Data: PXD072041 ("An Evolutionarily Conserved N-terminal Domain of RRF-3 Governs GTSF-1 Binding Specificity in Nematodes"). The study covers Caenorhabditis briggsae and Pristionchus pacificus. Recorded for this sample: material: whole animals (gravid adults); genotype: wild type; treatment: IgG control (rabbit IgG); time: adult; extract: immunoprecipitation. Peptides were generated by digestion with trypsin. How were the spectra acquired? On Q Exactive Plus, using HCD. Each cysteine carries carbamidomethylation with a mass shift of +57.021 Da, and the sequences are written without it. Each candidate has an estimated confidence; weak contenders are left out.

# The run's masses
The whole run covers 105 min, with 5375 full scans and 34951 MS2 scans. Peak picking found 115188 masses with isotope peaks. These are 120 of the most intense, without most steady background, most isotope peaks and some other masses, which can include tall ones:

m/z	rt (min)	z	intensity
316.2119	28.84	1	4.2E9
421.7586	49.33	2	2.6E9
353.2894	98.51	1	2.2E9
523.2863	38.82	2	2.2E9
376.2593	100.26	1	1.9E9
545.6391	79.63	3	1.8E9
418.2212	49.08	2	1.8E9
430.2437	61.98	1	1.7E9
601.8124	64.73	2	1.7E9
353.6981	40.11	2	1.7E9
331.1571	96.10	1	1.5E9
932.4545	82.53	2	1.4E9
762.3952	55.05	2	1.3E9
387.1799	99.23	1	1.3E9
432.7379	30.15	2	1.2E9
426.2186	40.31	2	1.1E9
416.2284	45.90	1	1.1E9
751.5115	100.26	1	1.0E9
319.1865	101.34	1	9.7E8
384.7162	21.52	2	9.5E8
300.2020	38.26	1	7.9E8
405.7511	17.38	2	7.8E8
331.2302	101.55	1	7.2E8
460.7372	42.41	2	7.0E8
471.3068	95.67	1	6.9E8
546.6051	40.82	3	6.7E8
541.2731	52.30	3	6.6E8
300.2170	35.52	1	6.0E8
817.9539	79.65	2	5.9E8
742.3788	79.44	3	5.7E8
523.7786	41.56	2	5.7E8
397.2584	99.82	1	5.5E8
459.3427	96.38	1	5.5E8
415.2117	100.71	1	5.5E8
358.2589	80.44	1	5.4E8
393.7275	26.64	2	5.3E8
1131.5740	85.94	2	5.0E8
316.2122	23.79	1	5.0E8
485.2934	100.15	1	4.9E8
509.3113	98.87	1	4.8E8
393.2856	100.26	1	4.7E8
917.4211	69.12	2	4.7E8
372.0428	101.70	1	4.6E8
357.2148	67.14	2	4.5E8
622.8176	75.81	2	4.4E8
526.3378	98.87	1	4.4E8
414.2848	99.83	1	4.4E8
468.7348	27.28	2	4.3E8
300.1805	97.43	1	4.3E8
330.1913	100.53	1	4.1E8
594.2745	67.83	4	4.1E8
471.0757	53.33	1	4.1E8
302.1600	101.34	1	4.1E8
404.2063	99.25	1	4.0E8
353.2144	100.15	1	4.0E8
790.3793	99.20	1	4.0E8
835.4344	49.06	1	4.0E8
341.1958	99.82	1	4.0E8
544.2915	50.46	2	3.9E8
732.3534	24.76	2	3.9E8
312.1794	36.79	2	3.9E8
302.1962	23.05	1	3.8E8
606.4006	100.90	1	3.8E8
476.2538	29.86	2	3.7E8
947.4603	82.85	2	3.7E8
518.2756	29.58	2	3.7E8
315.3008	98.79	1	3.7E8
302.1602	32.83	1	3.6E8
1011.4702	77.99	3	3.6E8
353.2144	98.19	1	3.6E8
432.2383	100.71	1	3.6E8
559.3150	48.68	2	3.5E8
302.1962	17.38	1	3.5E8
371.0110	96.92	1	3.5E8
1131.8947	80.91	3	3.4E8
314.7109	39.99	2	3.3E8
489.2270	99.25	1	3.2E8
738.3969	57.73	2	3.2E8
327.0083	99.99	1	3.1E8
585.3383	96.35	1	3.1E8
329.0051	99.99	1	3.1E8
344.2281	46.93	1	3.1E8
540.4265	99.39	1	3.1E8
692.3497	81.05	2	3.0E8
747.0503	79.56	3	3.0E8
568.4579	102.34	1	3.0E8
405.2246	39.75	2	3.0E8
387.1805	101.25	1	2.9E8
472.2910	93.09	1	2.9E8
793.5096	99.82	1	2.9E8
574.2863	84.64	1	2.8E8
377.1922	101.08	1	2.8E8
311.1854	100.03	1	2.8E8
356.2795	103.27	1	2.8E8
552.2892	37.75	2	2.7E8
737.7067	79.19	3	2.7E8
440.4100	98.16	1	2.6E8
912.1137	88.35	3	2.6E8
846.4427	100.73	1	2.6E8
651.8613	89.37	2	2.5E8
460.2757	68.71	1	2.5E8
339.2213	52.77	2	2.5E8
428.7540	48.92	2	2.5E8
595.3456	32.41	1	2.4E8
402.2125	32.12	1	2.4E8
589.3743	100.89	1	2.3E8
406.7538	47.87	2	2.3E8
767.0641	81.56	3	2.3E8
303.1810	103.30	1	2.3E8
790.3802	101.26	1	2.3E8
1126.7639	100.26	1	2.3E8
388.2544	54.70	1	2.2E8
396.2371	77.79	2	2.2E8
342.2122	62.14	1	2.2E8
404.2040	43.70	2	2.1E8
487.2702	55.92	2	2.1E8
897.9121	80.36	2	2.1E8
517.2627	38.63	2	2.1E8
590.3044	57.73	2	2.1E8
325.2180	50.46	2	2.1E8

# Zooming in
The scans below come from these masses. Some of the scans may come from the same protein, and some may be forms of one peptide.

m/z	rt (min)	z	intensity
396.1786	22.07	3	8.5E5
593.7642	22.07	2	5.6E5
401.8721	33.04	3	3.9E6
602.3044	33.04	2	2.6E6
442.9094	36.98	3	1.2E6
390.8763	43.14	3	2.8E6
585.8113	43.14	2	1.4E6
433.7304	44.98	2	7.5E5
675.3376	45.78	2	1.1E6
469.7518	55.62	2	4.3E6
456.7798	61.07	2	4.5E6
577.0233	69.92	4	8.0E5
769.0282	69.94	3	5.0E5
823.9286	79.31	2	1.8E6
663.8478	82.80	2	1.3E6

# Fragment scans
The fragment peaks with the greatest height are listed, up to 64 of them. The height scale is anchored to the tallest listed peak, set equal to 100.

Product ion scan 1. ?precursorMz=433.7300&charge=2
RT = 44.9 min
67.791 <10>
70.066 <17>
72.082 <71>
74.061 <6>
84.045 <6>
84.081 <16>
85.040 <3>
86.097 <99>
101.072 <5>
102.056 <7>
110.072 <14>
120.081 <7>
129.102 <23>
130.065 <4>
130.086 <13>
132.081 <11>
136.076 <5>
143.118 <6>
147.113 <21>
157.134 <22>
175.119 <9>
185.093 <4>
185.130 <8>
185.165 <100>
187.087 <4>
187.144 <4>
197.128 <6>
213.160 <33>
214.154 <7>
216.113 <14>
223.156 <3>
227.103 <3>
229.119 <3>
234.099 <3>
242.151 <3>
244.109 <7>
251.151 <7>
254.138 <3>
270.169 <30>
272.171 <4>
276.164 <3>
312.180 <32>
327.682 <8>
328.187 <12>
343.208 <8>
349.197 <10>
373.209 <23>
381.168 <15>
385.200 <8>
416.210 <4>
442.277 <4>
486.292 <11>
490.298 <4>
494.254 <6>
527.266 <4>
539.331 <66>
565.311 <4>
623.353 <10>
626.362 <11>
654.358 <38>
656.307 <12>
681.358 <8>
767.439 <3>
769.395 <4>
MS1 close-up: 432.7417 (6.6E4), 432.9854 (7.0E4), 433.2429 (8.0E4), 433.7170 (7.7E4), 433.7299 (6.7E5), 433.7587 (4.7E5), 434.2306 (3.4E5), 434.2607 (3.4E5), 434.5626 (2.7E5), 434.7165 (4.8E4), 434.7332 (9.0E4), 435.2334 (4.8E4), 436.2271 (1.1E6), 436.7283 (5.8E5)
Fragment annotation: 70.066 -> Imm-P, 84.045 -> Imm-E-H2O, 84.081 -> Imm-K-NH3, 86.097 -> Imm-L/I, 102.056 -> Imm-E, 110.072 -> Imm-H, 129.102 -> y1-H2O, 130.086 -> y1-NH3, 147.113 -> y1, 216.113 -> a2, 244.109 -> b2, 312.180 -> y5²⁺, 373.209 -> y3, 381.168 -> b3, 486.292 -> y4, 494.254 -> b4, 623.353 -> y5
Peptide: GWHLPEK [highly likely, 85%]
Further peaks fit a co-eluting peptide: VIDPVAPR (2+), giving 175.119 -> y1, 213.160 -> b2, 272.171 -> y2, 328.187 -> b3, 343.208 -> y3, 442.277 -> y4, 539.331 -> y5, 654.358 -> y6, 767.439 -> y7

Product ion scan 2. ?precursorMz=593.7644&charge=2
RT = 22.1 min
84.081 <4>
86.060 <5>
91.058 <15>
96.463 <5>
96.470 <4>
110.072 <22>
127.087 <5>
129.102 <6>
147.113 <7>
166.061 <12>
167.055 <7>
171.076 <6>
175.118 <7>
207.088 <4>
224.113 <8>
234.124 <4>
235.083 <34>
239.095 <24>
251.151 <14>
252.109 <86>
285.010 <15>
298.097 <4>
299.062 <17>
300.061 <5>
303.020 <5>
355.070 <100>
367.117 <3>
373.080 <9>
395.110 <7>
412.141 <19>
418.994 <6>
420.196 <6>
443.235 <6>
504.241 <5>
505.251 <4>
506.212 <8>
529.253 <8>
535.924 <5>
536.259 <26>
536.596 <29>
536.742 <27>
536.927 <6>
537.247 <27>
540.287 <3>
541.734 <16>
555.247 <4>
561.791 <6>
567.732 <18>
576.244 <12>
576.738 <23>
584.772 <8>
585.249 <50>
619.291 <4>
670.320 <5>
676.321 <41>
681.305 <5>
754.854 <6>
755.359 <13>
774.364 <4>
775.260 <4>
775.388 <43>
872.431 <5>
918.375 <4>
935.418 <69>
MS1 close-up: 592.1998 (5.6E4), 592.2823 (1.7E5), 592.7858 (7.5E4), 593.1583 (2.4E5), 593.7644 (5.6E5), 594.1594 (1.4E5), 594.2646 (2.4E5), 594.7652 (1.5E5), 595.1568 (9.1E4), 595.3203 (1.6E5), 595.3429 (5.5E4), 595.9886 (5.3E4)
Fragment annotation: 110.072 -> Imm-H, 175.118 -> y1, 224.113 -> a2, 235.083 -> b2-NH3, 252.109 -> b2, 298.097 -> HC internal, 395.110 -> b3-NH3, 412.141 -> b3, 506.212 -> y4, 536.742 -> y9²⁺, 537.247 -> y9²⁺ isotope, 585.249 -> parent-NH3²⁺, 619.291 -> y5, 676.321 -> y6, 681.305 -> b6, 775.388 -> y7, 935.418 -> y8
Peptide: NHCVGLNCGR [almost certain, 99%]

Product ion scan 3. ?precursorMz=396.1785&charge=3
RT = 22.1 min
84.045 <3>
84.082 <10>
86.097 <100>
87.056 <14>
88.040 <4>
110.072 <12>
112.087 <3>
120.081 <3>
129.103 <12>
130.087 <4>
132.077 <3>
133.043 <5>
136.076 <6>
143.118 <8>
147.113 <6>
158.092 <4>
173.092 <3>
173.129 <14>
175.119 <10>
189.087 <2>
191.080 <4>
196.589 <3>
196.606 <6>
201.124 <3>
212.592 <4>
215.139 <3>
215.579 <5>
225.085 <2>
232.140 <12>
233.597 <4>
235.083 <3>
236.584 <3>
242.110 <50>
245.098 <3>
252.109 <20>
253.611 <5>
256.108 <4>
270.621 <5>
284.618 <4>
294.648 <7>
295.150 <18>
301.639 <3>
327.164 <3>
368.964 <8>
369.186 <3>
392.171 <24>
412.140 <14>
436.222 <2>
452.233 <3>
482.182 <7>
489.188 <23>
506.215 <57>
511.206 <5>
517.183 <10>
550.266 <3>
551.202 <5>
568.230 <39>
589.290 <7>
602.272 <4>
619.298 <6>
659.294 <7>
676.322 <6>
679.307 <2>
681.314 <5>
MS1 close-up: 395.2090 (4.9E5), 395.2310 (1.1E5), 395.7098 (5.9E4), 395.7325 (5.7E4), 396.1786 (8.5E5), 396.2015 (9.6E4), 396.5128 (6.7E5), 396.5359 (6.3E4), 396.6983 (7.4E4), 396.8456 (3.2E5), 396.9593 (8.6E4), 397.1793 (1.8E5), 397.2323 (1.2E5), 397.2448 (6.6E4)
Same neutral mass as scan 2, at another charge and at about the same time. The peaks in common include scan 2's b2, b3, b6, y1, y4, y5 and y6.
Fragment annotation: 86.097 -> Imm-L/I, 87.056 -> a1, 110.072 -> Imm-H, 112.087 -> Imm-R-NH3, 133.043 -> Imm-C(cam), 158.092 -> y1-NH3, 175.119 -> y1, 196.589 -> y3²⁺, 232.140 -> y2, 235.083 -> b2-NH3, 245.098 -> y4-NH3²⁺, 252.109 -> b2, 253.611 -> y4²⁺, 256.108 -> b4²⁺, 284.618 -> b5²⁺, 301.639 -> y5-NH3²⁺, 392.171 -> y3, 412.140 -> b3, 489.188 -> y4-NH3, 506.215 -> y4, 511.206 -> b4, 551.202 -> b5-NH3, 568.230 -> b5, 602.272 -> y5-NH3, 619.298 -> y5, 659.294 -> y6-NH3, 676.322 -> y6, 681.314 -> b6
Peptide: NHCVGLNCGR [almost certain, 99%]

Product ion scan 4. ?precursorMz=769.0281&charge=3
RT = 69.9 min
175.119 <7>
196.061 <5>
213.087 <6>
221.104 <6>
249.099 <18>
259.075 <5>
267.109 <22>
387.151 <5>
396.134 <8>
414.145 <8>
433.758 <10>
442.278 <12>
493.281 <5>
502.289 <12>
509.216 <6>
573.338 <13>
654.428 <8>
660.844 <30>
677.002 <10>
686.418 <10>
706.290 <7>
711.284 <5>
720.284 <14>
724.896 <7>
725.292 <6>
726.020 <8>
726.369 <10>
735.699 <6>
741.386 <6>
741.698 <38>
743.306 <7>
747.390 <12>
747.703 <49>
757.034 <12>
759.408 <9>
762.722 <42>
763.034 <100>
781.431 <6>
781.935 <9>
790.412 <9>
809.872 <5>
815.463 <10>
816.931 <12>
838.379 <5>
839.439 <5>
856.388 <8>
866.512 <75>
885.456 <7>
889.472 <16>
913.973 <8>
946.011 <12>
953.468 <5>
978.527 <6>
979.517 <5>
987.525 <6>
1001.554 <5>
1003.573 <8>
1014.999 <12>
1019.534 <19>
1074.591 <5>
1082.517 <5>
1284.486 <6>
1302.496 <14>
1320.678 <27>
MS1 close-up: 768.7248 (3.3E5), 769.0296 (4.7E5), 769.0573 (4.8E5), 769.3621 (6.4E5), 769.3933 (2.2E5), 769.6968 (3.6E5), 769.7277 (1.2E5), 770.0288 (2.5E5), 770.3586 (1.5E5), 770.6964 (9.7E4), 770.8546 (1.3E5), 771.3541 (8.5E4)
Fragment annotation: 175.119 -> y1, 213.087 -> b2-CH4SO, 259.075 -> b2-H2O, 433.758 -> y8²⁺, 442.278 -> y4, 493.281 -> y9-H2O²⁺, 502.289 -> y9²⁺, 654.428 -> y6, 677.002 -> y19³⁺, 711.284 -> b13-H2O²⁺, 720.284 -> b13²⁺, 759.408 -> y14²⁺, 763.034 -> parent-H2O³⁺, 816.931 -> y15²⁺, 866.512 -> y8, 885.456 -> y16²⁺, 913.973 -> y17²⁺, 1003.573 -> y9, 1014.999 -> y19²⁺, 1074.591 -> y10, 1284.486 -> b12-H2O, 1302.496 -> b12
Peptide: EM(ox)SDGHDGTWVAHPDLVPVAR [almost certain, 99%]
Further peaks fit a co-eluting peptide: EHM(ox)LTDLKPGSTYEITVTPR (3+), giving 267.109 -> b2, 414.145 -> b3, 573.338 -> y5, 686.418 -> y6, 743.306 -> b6, 815.463 -> y7, 856.388 -> b7, 978.527 -> y8, 1320.678 -> y12

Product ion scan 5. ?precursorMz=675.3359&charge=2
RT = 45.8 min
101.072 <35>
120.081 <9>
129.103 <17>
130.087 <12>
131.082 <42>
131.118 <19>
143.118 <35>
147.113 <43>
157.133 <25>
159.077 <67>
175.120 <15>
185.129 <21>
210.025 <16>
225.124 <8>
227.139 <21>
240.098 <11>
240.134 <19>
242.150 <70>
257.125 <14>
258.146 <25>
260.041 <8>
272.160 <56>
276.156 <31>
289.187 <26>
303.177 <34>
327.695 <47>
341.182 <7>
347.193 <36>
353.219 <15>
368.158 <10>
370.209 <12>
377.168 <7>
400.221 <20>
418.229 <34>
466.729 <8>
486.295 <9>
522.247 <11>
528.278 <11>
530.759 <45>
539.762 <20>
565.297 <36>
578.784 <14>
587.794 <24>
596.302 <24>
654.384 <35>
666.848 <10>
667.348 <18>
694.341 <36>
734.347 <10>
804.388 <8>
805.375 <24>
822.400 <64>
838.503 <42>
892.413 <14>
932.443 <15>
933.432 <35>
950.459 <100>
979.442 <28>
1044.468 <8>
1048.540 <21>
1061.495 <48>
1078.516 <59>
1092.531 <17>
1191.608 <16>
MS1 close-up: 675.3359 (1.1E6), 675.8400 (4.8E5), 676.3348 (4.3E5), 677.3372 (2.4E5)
Fragment annotation: 101.072 -> Imm-Q, 120.081 -> Imm-F, 129.103 -> y1-H2O, 130.087 -> y1-NH3, 131.082 -> a2, 147.113 -> y1, 157.133 -> AL-CO internal, 159.077 -> b2, 185.129 -> AL internal, 242.150 -> LQ internal, 257.125 -> QQ internal, 258.146 -> y2-H2O, 272.160 -> b3, 276.156 -> y2, 347.193 -> y3, 370.209 -> LQQ internal, 400.221 -> b4, 418.229 -> y4, 466.729 -> y8-H2O²⁺, 528.278 -> b5, 530.759 -> y9-H2O²⁺, 539.762 -> y9²⁺, 565.297 -> y5, 587.794 -> y10-NH3²⁺, 596.302 -> y10²⁺, 694.341 -> y6, 804.388 -> y7-H2O, 805.375 -> y7-NH3, 822.400 -> y7, 932.443 -> b8, 933.432 -> y8-NH3, 950.459 -> y8, 1061.495 -> y9-NH3, 1078.516 -> y9, 1191.608 -> y10
Peptide: SALQQQEFAAEK [highly likely, 90%]

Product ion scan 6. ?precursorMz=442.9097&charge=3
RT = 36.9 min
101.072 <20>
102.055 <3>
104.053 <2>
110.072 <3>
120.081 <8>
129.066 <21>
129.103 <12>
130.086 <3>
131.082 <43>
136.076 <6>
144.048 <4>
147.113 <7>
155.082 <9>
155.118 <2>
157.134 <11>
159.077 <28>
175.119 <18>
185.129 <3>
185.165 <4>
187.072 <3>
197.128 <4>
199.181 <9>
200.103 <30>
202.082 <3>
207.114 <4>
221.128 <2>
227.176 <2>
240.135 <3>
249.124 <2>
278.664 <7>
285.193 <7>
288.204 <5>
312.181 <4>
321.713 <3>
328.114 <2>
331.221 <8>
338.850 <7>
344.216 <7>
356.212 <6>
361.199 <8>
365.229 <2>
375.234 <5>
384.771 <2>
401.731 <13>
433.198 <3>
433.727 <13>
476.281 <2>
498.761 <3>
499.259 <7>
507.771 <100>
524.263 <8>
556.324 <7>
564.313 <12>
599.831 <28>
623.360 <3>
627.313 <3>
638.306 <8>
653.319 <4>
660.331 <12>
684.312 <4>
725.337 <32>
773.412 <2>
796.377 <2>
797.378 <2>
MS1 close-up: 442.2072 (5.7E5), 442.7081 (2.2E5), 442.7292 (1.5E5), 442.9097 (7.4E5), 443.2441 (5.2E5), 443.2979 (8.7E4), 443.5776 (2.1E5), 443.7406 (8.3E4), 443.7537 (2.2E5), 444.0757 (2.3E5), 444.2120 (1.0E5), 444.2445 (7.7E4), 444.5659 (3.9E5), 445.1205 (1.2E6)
Fragment annotation: 101.072 -> a2, 129.066 -> b2, 157.134 -> AI-CO internal, 175.119 -> y1, 185.129 -> AI internal, 200.103 -> b3, 328.114 -> PDD internal, 331.221 -> y2, 344.216 -> y5²⁺, 401.731 -> y6²⁺, 499.259 -> y8-NH3²⁺, 507.771 -> y8²⁺, 564.313 -> y9²⁺, 599.831 -> y10²⁺
Peptide: GAAIPDDLKDRR [highly likely, 95%]
Further peaks fit a co-eluting peptide: SASNYWR (2+), giving 159.077 -> b2, 361.199 -> y2, 524.263 -> y3, 638.306 -> y4, 725.337 -> y5, 796.377 -> y6

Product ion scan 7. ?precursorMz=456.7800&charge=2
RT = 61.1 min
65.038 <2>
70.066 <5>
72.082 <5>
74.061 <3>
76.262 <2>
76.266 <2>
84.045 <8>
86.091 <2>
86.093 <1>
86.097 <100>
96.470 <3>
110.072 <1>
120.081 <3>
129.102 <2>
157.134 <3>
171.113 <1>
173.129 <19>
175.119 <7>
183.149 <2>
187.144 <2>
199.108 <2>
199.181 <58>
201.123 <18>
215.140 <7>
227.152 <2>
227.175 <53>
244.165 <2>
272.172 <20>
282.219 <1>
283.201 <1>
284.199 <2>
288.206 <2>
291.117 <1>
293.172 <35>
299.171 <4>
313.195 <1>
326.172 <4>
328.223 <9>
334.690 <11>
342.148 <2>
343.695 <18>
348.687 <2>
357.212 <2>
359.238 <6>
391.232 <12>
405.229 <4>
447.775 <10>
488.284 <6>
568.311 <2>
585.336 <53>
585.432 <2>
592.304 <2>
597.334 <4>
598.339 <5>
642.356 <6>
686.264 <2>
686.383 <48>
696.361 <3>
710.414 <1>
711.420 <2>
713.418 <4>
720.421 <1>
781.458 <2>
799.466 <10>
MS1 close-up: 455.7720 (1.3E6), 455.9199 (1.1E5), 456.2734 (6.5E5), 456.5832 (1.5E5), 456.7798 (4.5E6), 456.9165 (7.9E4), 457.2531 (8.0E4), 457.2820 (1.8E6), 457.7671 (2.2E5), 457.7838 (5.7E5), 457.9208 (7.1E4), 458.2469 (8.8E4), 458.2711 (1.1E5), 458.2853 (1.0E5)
Fragment annotation: 70.066 -> Imm-P, 74.061 -> Imm-T, 84.045 -> Imm-E-H2O, 86.097 -> Imm-L/I, 171.113 -> TP-CO internal, 175.119 -> y1, 187.144 -> LT-CO internal, 199.108 -> TP internal, 199.181 -> a2, 215.140 -> LT internal, 227.175 -> b2, 288.206 -> y2, 293.172 -> y5²⁺, 328.223 -> b3, 334.690 -> y6-H2O²⁺, 343.695 -> y6²⁺, 359.238 -> y3, 391.232 -> y7-H2O²⁺, 447.775 -> parent-H2O²⁺, 488.284 -> y4, 568.311 -> y5-NH3, 585.336 -> y5, 686.383 -> y6, 781.458 -> y7-H2O, 799.466 -> y7
Peptide: ILTPEALR [almost certain, 99%]

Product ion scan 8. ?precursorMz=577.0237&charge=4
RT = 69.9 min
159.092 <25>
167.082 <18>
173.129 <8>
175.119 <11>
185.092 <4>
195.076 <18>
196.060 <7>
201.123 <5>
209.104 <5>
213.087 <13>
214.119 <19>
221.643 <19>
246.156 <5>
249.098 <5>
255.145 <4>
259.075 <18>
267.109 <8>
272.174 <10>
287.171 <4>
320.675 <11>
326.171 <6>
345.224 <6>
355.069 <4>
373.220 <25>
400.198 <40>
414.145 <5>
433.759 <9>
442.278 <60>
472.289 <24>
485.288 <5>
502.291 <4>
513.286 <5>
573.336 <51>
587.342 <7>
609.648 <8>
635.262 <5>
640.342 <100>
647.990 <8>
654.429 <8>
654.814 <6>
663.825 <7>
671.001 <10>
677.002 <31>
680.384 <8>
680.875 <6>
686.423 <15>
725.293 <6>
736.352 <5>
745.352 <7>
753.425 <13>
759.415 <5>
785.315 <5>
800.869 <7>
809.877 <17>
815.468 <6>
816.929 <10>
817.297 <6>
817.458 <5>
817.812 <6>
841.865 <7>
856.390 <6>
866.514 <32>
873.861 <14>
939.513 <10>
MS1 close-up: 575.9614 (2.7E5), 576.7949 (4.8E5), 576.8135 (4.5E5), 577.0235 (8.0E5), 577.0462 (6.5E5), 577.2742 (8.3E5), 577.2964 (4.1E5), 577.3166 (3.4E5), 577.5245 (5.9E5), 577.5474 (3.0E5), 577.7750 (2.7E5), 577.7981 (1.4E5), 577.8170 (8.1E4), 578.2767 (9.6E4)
The same neutral mass as scan 4, in a different charge state and at about the same time. Shared peaks include scan 4's y4, y6, y8, y8²⁺, y9²⁺, y14²⁺, y15²⁺ and y19³⁺.
Fragment annotation: 159.092 -> Imm-W, 175.119 -> y1, 213.087 -> b2-CH4SO, 221.643 -> y4²⁺, 246.156 -> y2, 259.075 -> b2-H2O, 326.171 -> PDL internal, 345.224 -> y3, 433.759 -> y8²⁺, 442.278 -> y4, 502.291 -> y9²⁺, 587.342 -> y11²⁺, 609.648 -> y17³⁺, 647.990 -> y18³⁺, 654.429 -> y6, 677.002 -> y19³⁺, 680.384 -> y12²⁺, 759.415 -> y14²⁺, 816.929 -> y15²⁺, 866.514 -> y8, 873.861 -> b16-H2O²⁺
Peptide: EM(ox)SDGHDGTWVAHPDLVPVAR [almost certain, 99%]
Further peaks fit a co-eluting peptide: EHM(ox)LTDLKPGSTYEITVTPR (4+), giving 267.109 -> b2, 272.174 -> y2, 373.220 -> y3, 414.145 -> b3, 472.289 -> y4, 573.336 -> y5, 686.423 -> y6, 815.468 -> y7, 856.390 -> b7

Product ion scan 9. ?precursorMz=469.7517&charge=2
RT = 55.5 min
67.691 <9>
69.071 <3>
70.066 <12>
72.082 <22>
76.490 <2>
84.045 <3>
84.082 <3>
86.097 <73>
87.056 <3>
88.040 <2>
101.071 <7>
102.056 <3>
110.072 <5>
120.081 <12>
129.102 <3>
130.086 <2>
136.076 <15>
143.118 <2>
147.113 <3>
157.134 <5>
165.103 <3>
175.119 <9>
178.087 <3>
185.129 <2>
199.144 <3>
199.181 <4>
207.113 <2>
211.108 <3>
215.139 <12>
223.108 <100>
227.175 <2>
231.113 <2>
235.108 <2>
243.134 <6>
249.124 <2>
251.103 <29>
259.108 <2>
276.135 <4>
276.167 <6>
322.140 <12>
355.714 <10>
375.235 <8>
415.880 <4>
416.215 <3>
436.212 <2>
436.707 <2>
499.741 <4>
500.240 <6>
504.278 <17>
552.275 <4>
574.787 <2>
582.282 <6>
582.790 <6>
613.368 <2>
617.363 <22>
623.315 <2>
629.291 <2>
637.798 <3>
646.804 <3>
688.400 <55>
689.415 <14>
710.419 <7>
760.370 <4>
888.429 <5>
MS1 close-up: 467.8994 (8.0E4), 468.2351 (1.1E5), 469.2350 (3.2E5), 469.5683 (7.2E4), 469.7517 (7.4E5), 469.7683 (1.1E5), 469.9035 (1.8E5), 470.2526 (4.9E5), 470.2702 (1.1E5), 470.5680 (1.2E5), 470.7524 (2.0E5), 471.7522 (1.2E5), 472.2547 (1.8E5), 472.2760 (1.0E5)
Fragment annotation: 84.045 -> Imm-E-H2O, 86.097 -> Imm-L/I, 102.056 -> Imm-E, 136.076 -> Imm-Y, 157.134 -> AL-CO internal, 175.119 -> y1, 185.129 -> AL internal, 207.113 -> YA-CO internal, 215.139 -> LE-CO internal, 223.108 -> a2, 235.108 -> YA internal, 243.134 -> LE internal, 251.103 -> b2, 322.140 -> b3, 375.235 -> y3, 504.278 -> y4, 617.363 -> y5, 688.400 -> y6
Peptide: SYALESIR [almost certain, 98%]

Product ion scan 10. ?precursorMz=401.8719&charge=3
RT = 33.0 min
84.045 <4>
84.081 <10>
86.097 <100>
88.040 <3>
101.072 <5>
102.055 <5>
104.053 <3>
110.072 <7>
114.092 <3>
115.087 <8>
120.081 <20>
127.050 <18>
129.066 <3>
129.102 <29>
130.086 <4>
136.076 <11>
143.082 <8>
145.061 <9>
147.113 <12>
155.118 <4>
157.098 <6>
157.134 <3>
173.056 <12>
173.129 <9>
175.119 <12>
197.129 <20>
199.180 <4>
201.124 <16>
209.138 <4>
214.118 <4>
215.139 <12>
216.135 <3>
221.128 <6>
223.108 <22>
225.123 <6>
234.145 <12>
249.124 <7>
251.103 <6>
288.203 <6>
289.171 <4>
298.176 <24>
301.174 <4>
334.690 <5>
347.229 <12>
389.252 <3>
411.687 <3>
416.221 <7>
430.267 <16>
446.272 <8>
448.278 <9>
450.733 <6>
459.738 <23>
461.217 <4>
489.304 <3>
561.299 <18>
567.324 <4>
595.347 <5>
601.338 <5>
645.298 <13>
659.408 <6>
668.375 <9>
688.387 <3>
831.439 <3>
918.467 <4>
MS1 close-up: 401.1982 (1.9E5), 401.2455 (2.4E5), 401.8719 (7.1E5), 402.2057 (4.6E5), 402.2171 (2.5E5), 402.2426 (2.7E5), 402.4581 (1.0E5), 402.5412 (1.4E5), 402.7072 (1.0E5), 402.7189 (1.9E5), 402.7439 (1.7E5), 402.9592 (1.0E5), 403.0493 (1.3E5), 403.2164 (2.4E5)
Fragment annotation: 84.081 -> Imm-K-NH3, 86.097 -> Imm-L/I, 88.040 -> Imm-D, 110.072 -> Imm-H, 129.102 -> y1-H2O, 130.086 -> y1-NH3, 136.076 -> Imm-Y, 145.061 -> a2, 147.113 -> y1, 173.056 -> b2, 216.135 -> y2-H2O, 234.145 -> y2, 334.690 -> y6²⁺, 416.221 -> y7²⁺, 430.267 -> y4, 450.733 -> y8-H2O²⁺, 459.738 -> y8²⁺, 567.324 -> y5, 668.375 -> y6, 831.439 -> y7, 918.467 -> y8
Peptide: GDISYTHPVSK [almost certain, 99%]

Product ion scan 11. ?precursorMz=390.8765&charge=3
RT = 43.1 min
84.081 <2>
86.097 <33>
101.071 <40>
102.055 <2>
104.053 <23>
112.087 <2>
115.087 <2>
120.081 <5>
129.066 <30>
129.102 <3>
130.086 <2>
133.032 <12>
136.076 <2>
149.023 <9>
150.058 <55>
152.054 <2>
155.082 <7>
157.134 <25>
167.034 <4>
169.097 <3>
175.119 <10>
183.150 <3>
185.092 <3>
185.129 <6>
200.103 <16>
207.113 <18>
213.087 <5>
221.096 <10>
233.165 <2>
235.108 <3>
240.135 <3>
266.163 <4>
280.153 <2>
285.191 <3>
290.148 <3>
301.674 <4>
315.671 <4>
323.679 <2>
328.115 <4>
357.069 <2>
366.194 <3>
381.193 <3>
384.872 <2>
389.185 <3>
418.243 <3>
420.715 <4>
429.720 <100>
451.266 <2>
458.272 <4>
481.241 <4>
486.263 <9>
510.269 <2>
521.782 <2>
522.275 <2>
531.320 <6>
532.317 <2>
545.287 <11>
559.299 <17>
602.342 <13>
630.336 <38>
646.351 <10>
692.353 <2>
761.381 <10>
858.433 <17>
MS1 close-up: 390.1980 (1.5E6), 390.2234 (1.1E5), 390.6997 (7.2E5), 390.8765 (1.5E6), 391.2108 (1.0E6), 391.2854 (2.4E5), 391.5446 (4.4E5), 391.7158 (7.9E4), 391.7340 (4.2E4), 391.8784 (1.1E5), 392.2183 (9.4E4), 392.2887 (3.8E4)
Compared with scan 6, this peptide measures about 156.10 Da lighter. The peaks in common include scan 6's b2, b3 and y1. Shifted by that mass, divided by the ion's charge: that scan's y5²⁺ to 266.163 (y4²⁺ here), y6²⁺ to 323.679 (y5²⁺ here), y8²⁺ to 429.720 (y7²⁺ here), y9²⁺ to 486.263 (y8²⁺ here), y10²⁺ to 521.782 (y9²⁺ here).
Fragment annotation: 84.081 -> Imm-K-NH3, 86.097 -> Imm-L/I, 101.071 -> a2, 112.087 -> Imm-R-NH3, 129.066 -> b2, 157.134 -> AI-CO internal, 175.119 -> y1, 185.092 -> PD-CO internal, 185.129 -> AI internal, 200.103 -> b3, 213.087 -> PD internal, 266.163 -> y4²⁺, 290.148 -> y2, 323.679 -> y5²⁺, 328.115 -> PDD internal, 381.193 -> y6²⁺, 384.872 -> parent-H2O³⁺, 418.243 -> y3, 420.715 -> y7-H2O²⁺, 429.720 -> y7²⁺, 486.263 -> y8²⁺, 521.782 -> y9²⁺, 531.320 -> y4, 646.351 -> y5, 761.381 -> y6, 858.433 -> y7
Peptide: GAAIPDDLKDR [almost certain, 99%]

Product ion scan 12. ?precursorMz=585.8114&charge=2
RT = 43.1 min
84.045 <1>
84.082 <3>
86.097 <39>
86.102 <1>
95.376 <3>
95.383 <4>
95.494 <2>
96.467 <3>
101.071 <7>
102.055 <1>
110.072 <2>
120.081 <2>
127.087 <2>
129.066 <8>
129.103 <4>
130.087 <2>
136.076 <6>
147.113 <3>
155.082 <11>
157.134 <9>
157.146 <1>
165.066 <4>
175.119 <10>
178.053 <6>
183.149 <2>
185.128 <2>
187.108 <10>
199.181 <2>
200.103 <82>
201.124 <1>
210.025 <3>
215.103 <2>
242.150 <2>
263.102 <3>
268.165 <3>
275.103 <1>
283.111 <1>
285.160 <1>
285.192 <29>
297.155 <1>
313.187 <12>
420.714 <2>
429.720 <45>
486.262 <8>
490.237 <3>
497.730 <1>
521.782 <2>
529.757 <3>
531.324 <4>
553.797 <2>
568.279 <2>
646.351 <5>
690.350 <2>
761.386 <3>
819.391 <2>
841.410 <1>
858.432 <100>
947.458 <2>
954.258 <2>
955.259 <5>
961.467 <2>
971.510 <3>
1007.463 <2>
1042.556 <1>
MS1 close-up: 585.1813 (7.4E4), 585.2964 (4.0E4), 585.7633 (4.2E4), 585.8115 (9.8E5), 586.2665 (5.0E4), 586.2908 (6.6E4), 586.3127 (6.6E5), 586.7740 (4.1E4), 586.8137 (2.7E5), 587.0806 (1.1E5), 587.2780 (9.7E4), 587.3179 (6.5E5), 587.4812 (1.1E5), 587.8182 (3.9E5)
The same neutral mass as scan 11, at another charge and at about the same time. Recurring here: scan 11's y1, y4, y5, y6, y7, y7²⁺, y8²⁺ and y9²⁺.
Fragment annotation: 84.082 -> Imm-K-NH3, 86.097 -> Imm-L/I, 101.071 -> a2, 129.066 -> b2, 157.134 -> AI-CO internal, 175.119 -> y1, 185.128 -> AI internal, 200.103 -> b3, 285.192 -> a4, 313.187 -> b4, 420.714 -> y7-H2O²⁺, 429.720 -> y7²⁺, 486.262 -> y8²⁺, 490.237 -> b10-NH3²⁺, 521.782 -> y9²⁺, 531.324 -> y4, 646.351 -> y5, 761.386 -> y6, 841.410 -> y7-NH3, 858.432 -> y7, 971.510 -> y8, 1042.556 -> y9
Peptide: GAAIPDDLKDR [almost certain, 99%]

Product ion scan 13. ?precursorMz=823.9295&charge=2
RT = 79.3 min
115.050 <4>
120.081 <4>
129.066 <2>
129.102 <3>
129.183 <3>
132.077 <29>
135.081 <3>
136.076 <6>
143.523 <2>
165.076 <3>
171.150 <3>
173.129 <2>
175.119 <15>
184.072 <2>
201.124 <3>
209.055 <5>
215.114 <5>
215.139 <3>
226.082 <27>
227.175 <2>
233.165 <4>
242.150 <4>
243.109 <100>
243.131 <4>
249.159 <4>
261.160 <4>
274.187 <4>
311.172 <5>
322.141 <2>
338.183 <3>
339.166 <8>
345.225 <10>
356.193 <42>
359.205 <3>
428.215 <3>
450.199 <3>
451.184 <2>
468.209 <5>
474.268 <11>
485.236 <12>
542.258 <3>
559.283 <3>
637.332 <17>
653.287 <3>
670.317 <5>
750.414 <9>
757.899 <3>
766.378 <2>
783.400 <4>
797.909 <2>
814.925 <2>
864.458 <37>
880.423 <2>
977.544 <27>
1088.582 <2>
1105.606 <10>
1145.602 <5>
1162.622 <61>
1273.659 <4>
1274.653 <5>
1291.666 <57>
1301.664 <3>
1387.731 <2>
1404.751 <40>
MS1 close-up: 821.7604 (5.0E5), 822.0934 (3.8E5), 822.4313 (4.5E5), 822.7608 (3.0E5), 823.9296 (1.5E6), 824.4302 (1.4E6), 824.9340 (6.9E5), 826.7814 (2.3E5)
Fragment annotation: 136.076 -> Imm-Y, 175.119 -> y1, 215.114 -> a2, 226.082 -> b2-NH3, 242.150 -> QL internal, 243.109 -> b2, 274.187 -> y2, 338.183 -> b3-H2O, 339.166 -> b3-NH3, 345.225 -> y3, 356.193 -> b3, 428.215 -> QLEG internal, 468.209 -> b4-NH3, 474.268 -> y4, 485.236 -> b4, 542.258 -> b5, 637.332 -> y5, 653.287 -> b6-NH3, 670.317 -> b6, 750.414 -> y6, 757.899 -> y13-H2O²⁺, 766.378 -> b7-NH3, 783.400 -> b7, 814.925 -> parent-H2O²⁺, 864.458 -> y7, 880.423 -> b8-NH3, 977.544 -> y8, 1088.582 -> y9-NH3, 1105.606 -> y9, 1145.602 -> y10-NH3, 1162.622 -> y10, 1273.659 -> y11-H2O, 1274.653 -> y11-H2O isotope, 1291.666 -> y11, 1387.731 -> y12-NH3, 1404.751 -> y12
Peptide: NQLEGQINLYEAVR [almost certain, 99%]

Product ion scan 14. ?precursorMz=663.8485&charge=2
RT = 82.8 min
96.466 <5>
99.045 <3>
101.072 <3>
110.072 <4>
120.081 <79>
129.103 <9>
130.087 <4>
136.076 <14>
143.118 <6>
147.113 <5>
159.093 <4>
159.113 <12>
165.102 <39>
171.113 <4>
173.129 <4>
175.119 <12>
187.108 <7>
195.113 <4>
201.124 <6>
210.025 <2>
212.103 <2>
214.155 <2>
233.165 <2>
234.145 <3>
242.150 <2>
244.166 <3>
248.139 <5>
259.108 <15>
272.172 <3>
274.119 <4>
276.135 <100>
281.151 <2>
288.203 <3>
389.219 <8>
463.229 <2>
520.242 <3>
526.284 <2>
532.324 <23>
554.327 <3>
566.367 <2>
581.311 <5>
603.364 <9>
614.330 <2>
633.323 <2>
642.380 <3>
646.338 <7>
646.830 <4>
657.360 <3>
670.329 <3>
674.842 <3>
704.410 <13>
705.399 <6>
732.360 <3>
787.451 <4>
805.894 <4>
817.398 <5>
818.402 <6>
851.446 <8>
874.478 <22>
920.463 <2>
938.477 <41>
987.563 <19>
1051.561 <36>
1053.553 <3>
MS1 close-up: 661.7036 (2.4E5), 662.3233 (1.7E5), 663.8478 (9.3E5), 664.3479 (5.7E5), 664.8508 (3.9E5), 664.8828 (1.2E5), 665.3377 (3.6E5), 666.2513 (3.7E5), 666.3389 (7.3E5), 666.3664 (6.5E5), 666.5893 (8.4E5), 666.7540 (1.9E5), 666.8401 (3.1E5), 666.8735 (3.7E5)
Fragment annotation: 101.072 -> Imm-Q, 120.081 -> Imm-F, 173.129 -> IS-CO internal, 175.119 -> y1, 201.124 -> IS internal, 214.155 -> QI-CO internal, 242.150 -> QI internal, 248.139 -> a2, 259.108 -> b2-NH3, 276.135 -> b2, 288.203 -> y2, 389.219 -> b3, 526.284 -> y9²⁺, 532.324 -> y4, 581.311 -> y10-H2O²⁺, 603.364 -> y5, 704.410 -> y6, 787.451 -> y7-CH4SO, 851.446 -> y7, 874.478 -> y8-CH4SO, 920.463 -> y8-H2O, 938.477 -> y8, 987.563 -> y9-CH4SO, 1051.561 -> y9
Peptide: FQISM(ox)TAPFLR [almost certain, 99%]

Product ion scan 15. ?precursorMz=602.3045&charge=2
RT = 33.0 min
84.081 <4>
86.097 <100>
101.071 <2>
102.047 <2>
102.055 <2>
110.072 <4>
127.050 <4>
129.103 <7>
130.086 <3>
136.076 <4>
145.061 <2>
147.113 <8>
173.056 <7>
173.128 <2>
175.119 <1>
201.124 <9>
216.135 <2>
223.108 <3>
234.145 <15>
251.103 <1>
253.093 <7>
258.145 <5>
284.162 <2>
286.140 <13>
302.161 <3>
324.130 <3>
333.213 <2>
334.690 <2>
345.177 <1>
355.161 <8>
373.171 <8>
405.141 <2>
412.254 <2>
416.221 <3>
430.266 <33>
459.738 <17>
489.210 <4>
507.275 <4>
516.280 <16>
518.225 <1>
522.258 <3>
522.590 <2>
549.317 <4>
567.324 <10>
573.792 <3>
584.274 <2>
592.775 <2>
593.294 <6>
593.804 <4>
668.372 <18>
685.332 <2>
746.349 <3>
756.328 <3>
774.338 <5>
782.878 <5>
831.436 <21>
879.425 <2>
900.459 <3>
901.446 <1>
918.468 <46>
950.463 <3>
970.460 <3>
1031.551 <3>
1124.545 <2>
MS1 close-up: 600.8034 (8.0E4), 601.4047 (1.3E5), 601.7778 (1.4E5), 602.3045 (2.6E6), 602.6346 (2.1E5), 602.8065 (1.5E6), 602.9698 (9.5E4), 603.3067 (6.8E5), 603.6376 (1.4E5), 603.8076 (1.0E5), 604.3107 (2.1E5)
The same neutral mass as scan 10, in a different charge state and at about the same time. Shared peaks include scan 10's y4, y5, y6, y6²⁺, y7, y7²⁺, y8 and y8²⁺.
Fragment annotation: 84.081 -> Imm-K-NH3, 86.097 -> Imm-L/I, 110.072 -> Imm-H, 129.103 -> y1-H2O, 130.086 -> y1-NH3, 136.076 -> Imm-Y, 145.061 -> a2, 147.113 -> y1, 173.056 -> b2, 173.128 -> IS-CO internal, 201.124 -> IS internal, 216.135 -> y2-H2O, 223.108 -> SY-CO internal, 234.145 -> y2, 251.103 -> SY internal, 258.145 -> a3, 284.162 -> PVS internal, 286.140 -> b3, 333.213 -> y3, 334.690 -> y6²⁺, 345.177 -> a4, 355.161 -> b4-H2O, 373.171 -> b4, 412.254 -> y4-H2O, 416.221 -> y7²⁺, 430.266 -> y4, 459.738 -> y8²⁺, 489.210 -> SYTH internal, 507.275 -> y9-H2O²⁺, 516.280 -> y9²⁺, 518.225 -> b5-H2O, 549.317 -> y5-H2O, 567.324 -> y5, 573.792 -> y10²⁺, 593.294 -> parent-H2O²⁺, 668.372 -> y6, 746.349 -> a7, 756.328 -> b7-H2O, 774.338 -> b7, 831.436 -> y7, 900.459 -> y8-H2O, 901.446 -> y8-NH3, 918.468 -> y8, 970.460 -> b9, 1031.551 -> y9
Peptide: GDISYTHPVSK [almost certain, 99%]

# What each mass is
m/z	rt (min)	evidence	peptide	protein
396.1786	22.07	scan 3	NHCVGLNCGR	Malate synthase (A0A8R1YA72)
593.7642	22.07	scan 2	NHCVGLNCGR	Malate synthase (A0A8R1YA72)
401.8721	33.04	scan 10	GDISYTHPVSK	Malate synthase (A0A8R1YA72)
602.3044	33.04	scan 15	GDISYTHPVSK	Malate synthase (A0A8R1YA72)
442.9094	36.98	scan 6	GAAIPDDLKDRR	Malate synthase (A0A8R1YA72)
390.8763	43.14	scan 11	GAAIPDDLKDR	Malate synthase (A0A8R1YA72)
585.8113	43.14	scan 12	GAAIPDDLKDR	Malate synthase (A0A8R1YA72)
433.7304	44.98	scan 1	GWHLPEK	Malate synthase (A0A8R1YA72)
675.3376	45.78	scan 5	SALQQQEFAAEK	Malate synthase (A0A8R1YA72)
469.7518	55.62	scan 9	SYALESIR	Malate synthase (A0A8R1YA72)
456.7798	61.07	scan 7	ILTPEALR	Malate synthase (A0A8R1YA72)
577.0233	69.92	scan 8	EM(ox)SDGHDGTWVAHPDLVPVAR	Malate synthase (A0A8R1YA72)
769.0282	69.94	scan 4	EM(ox)SDGHDGTWVAHPDLVPVAR	Malate synthase (A0A8R1YA72)
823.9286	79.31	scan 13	NQLEGQINLYEAVR	Malate synthase (A0A8R1YA72)
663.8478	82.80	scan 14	FQISM(ox)TAPFLR	Malate synthase (A0A8R1YA72)

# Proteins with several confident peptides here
- Scans 1, 2, 3, 4, 5, 6, 7, 8, 9, 10, 11, 12, 13, 14 and 15: 11 peptides of Malate synthase (WBGene00094831, A0A8R1YA72, Pristionchus pacificus). These scans cover residues 378-389, 459-466, 517-528, 565-589, 607-613, 705-714, 737-755 and 795-815 of its 969 residues.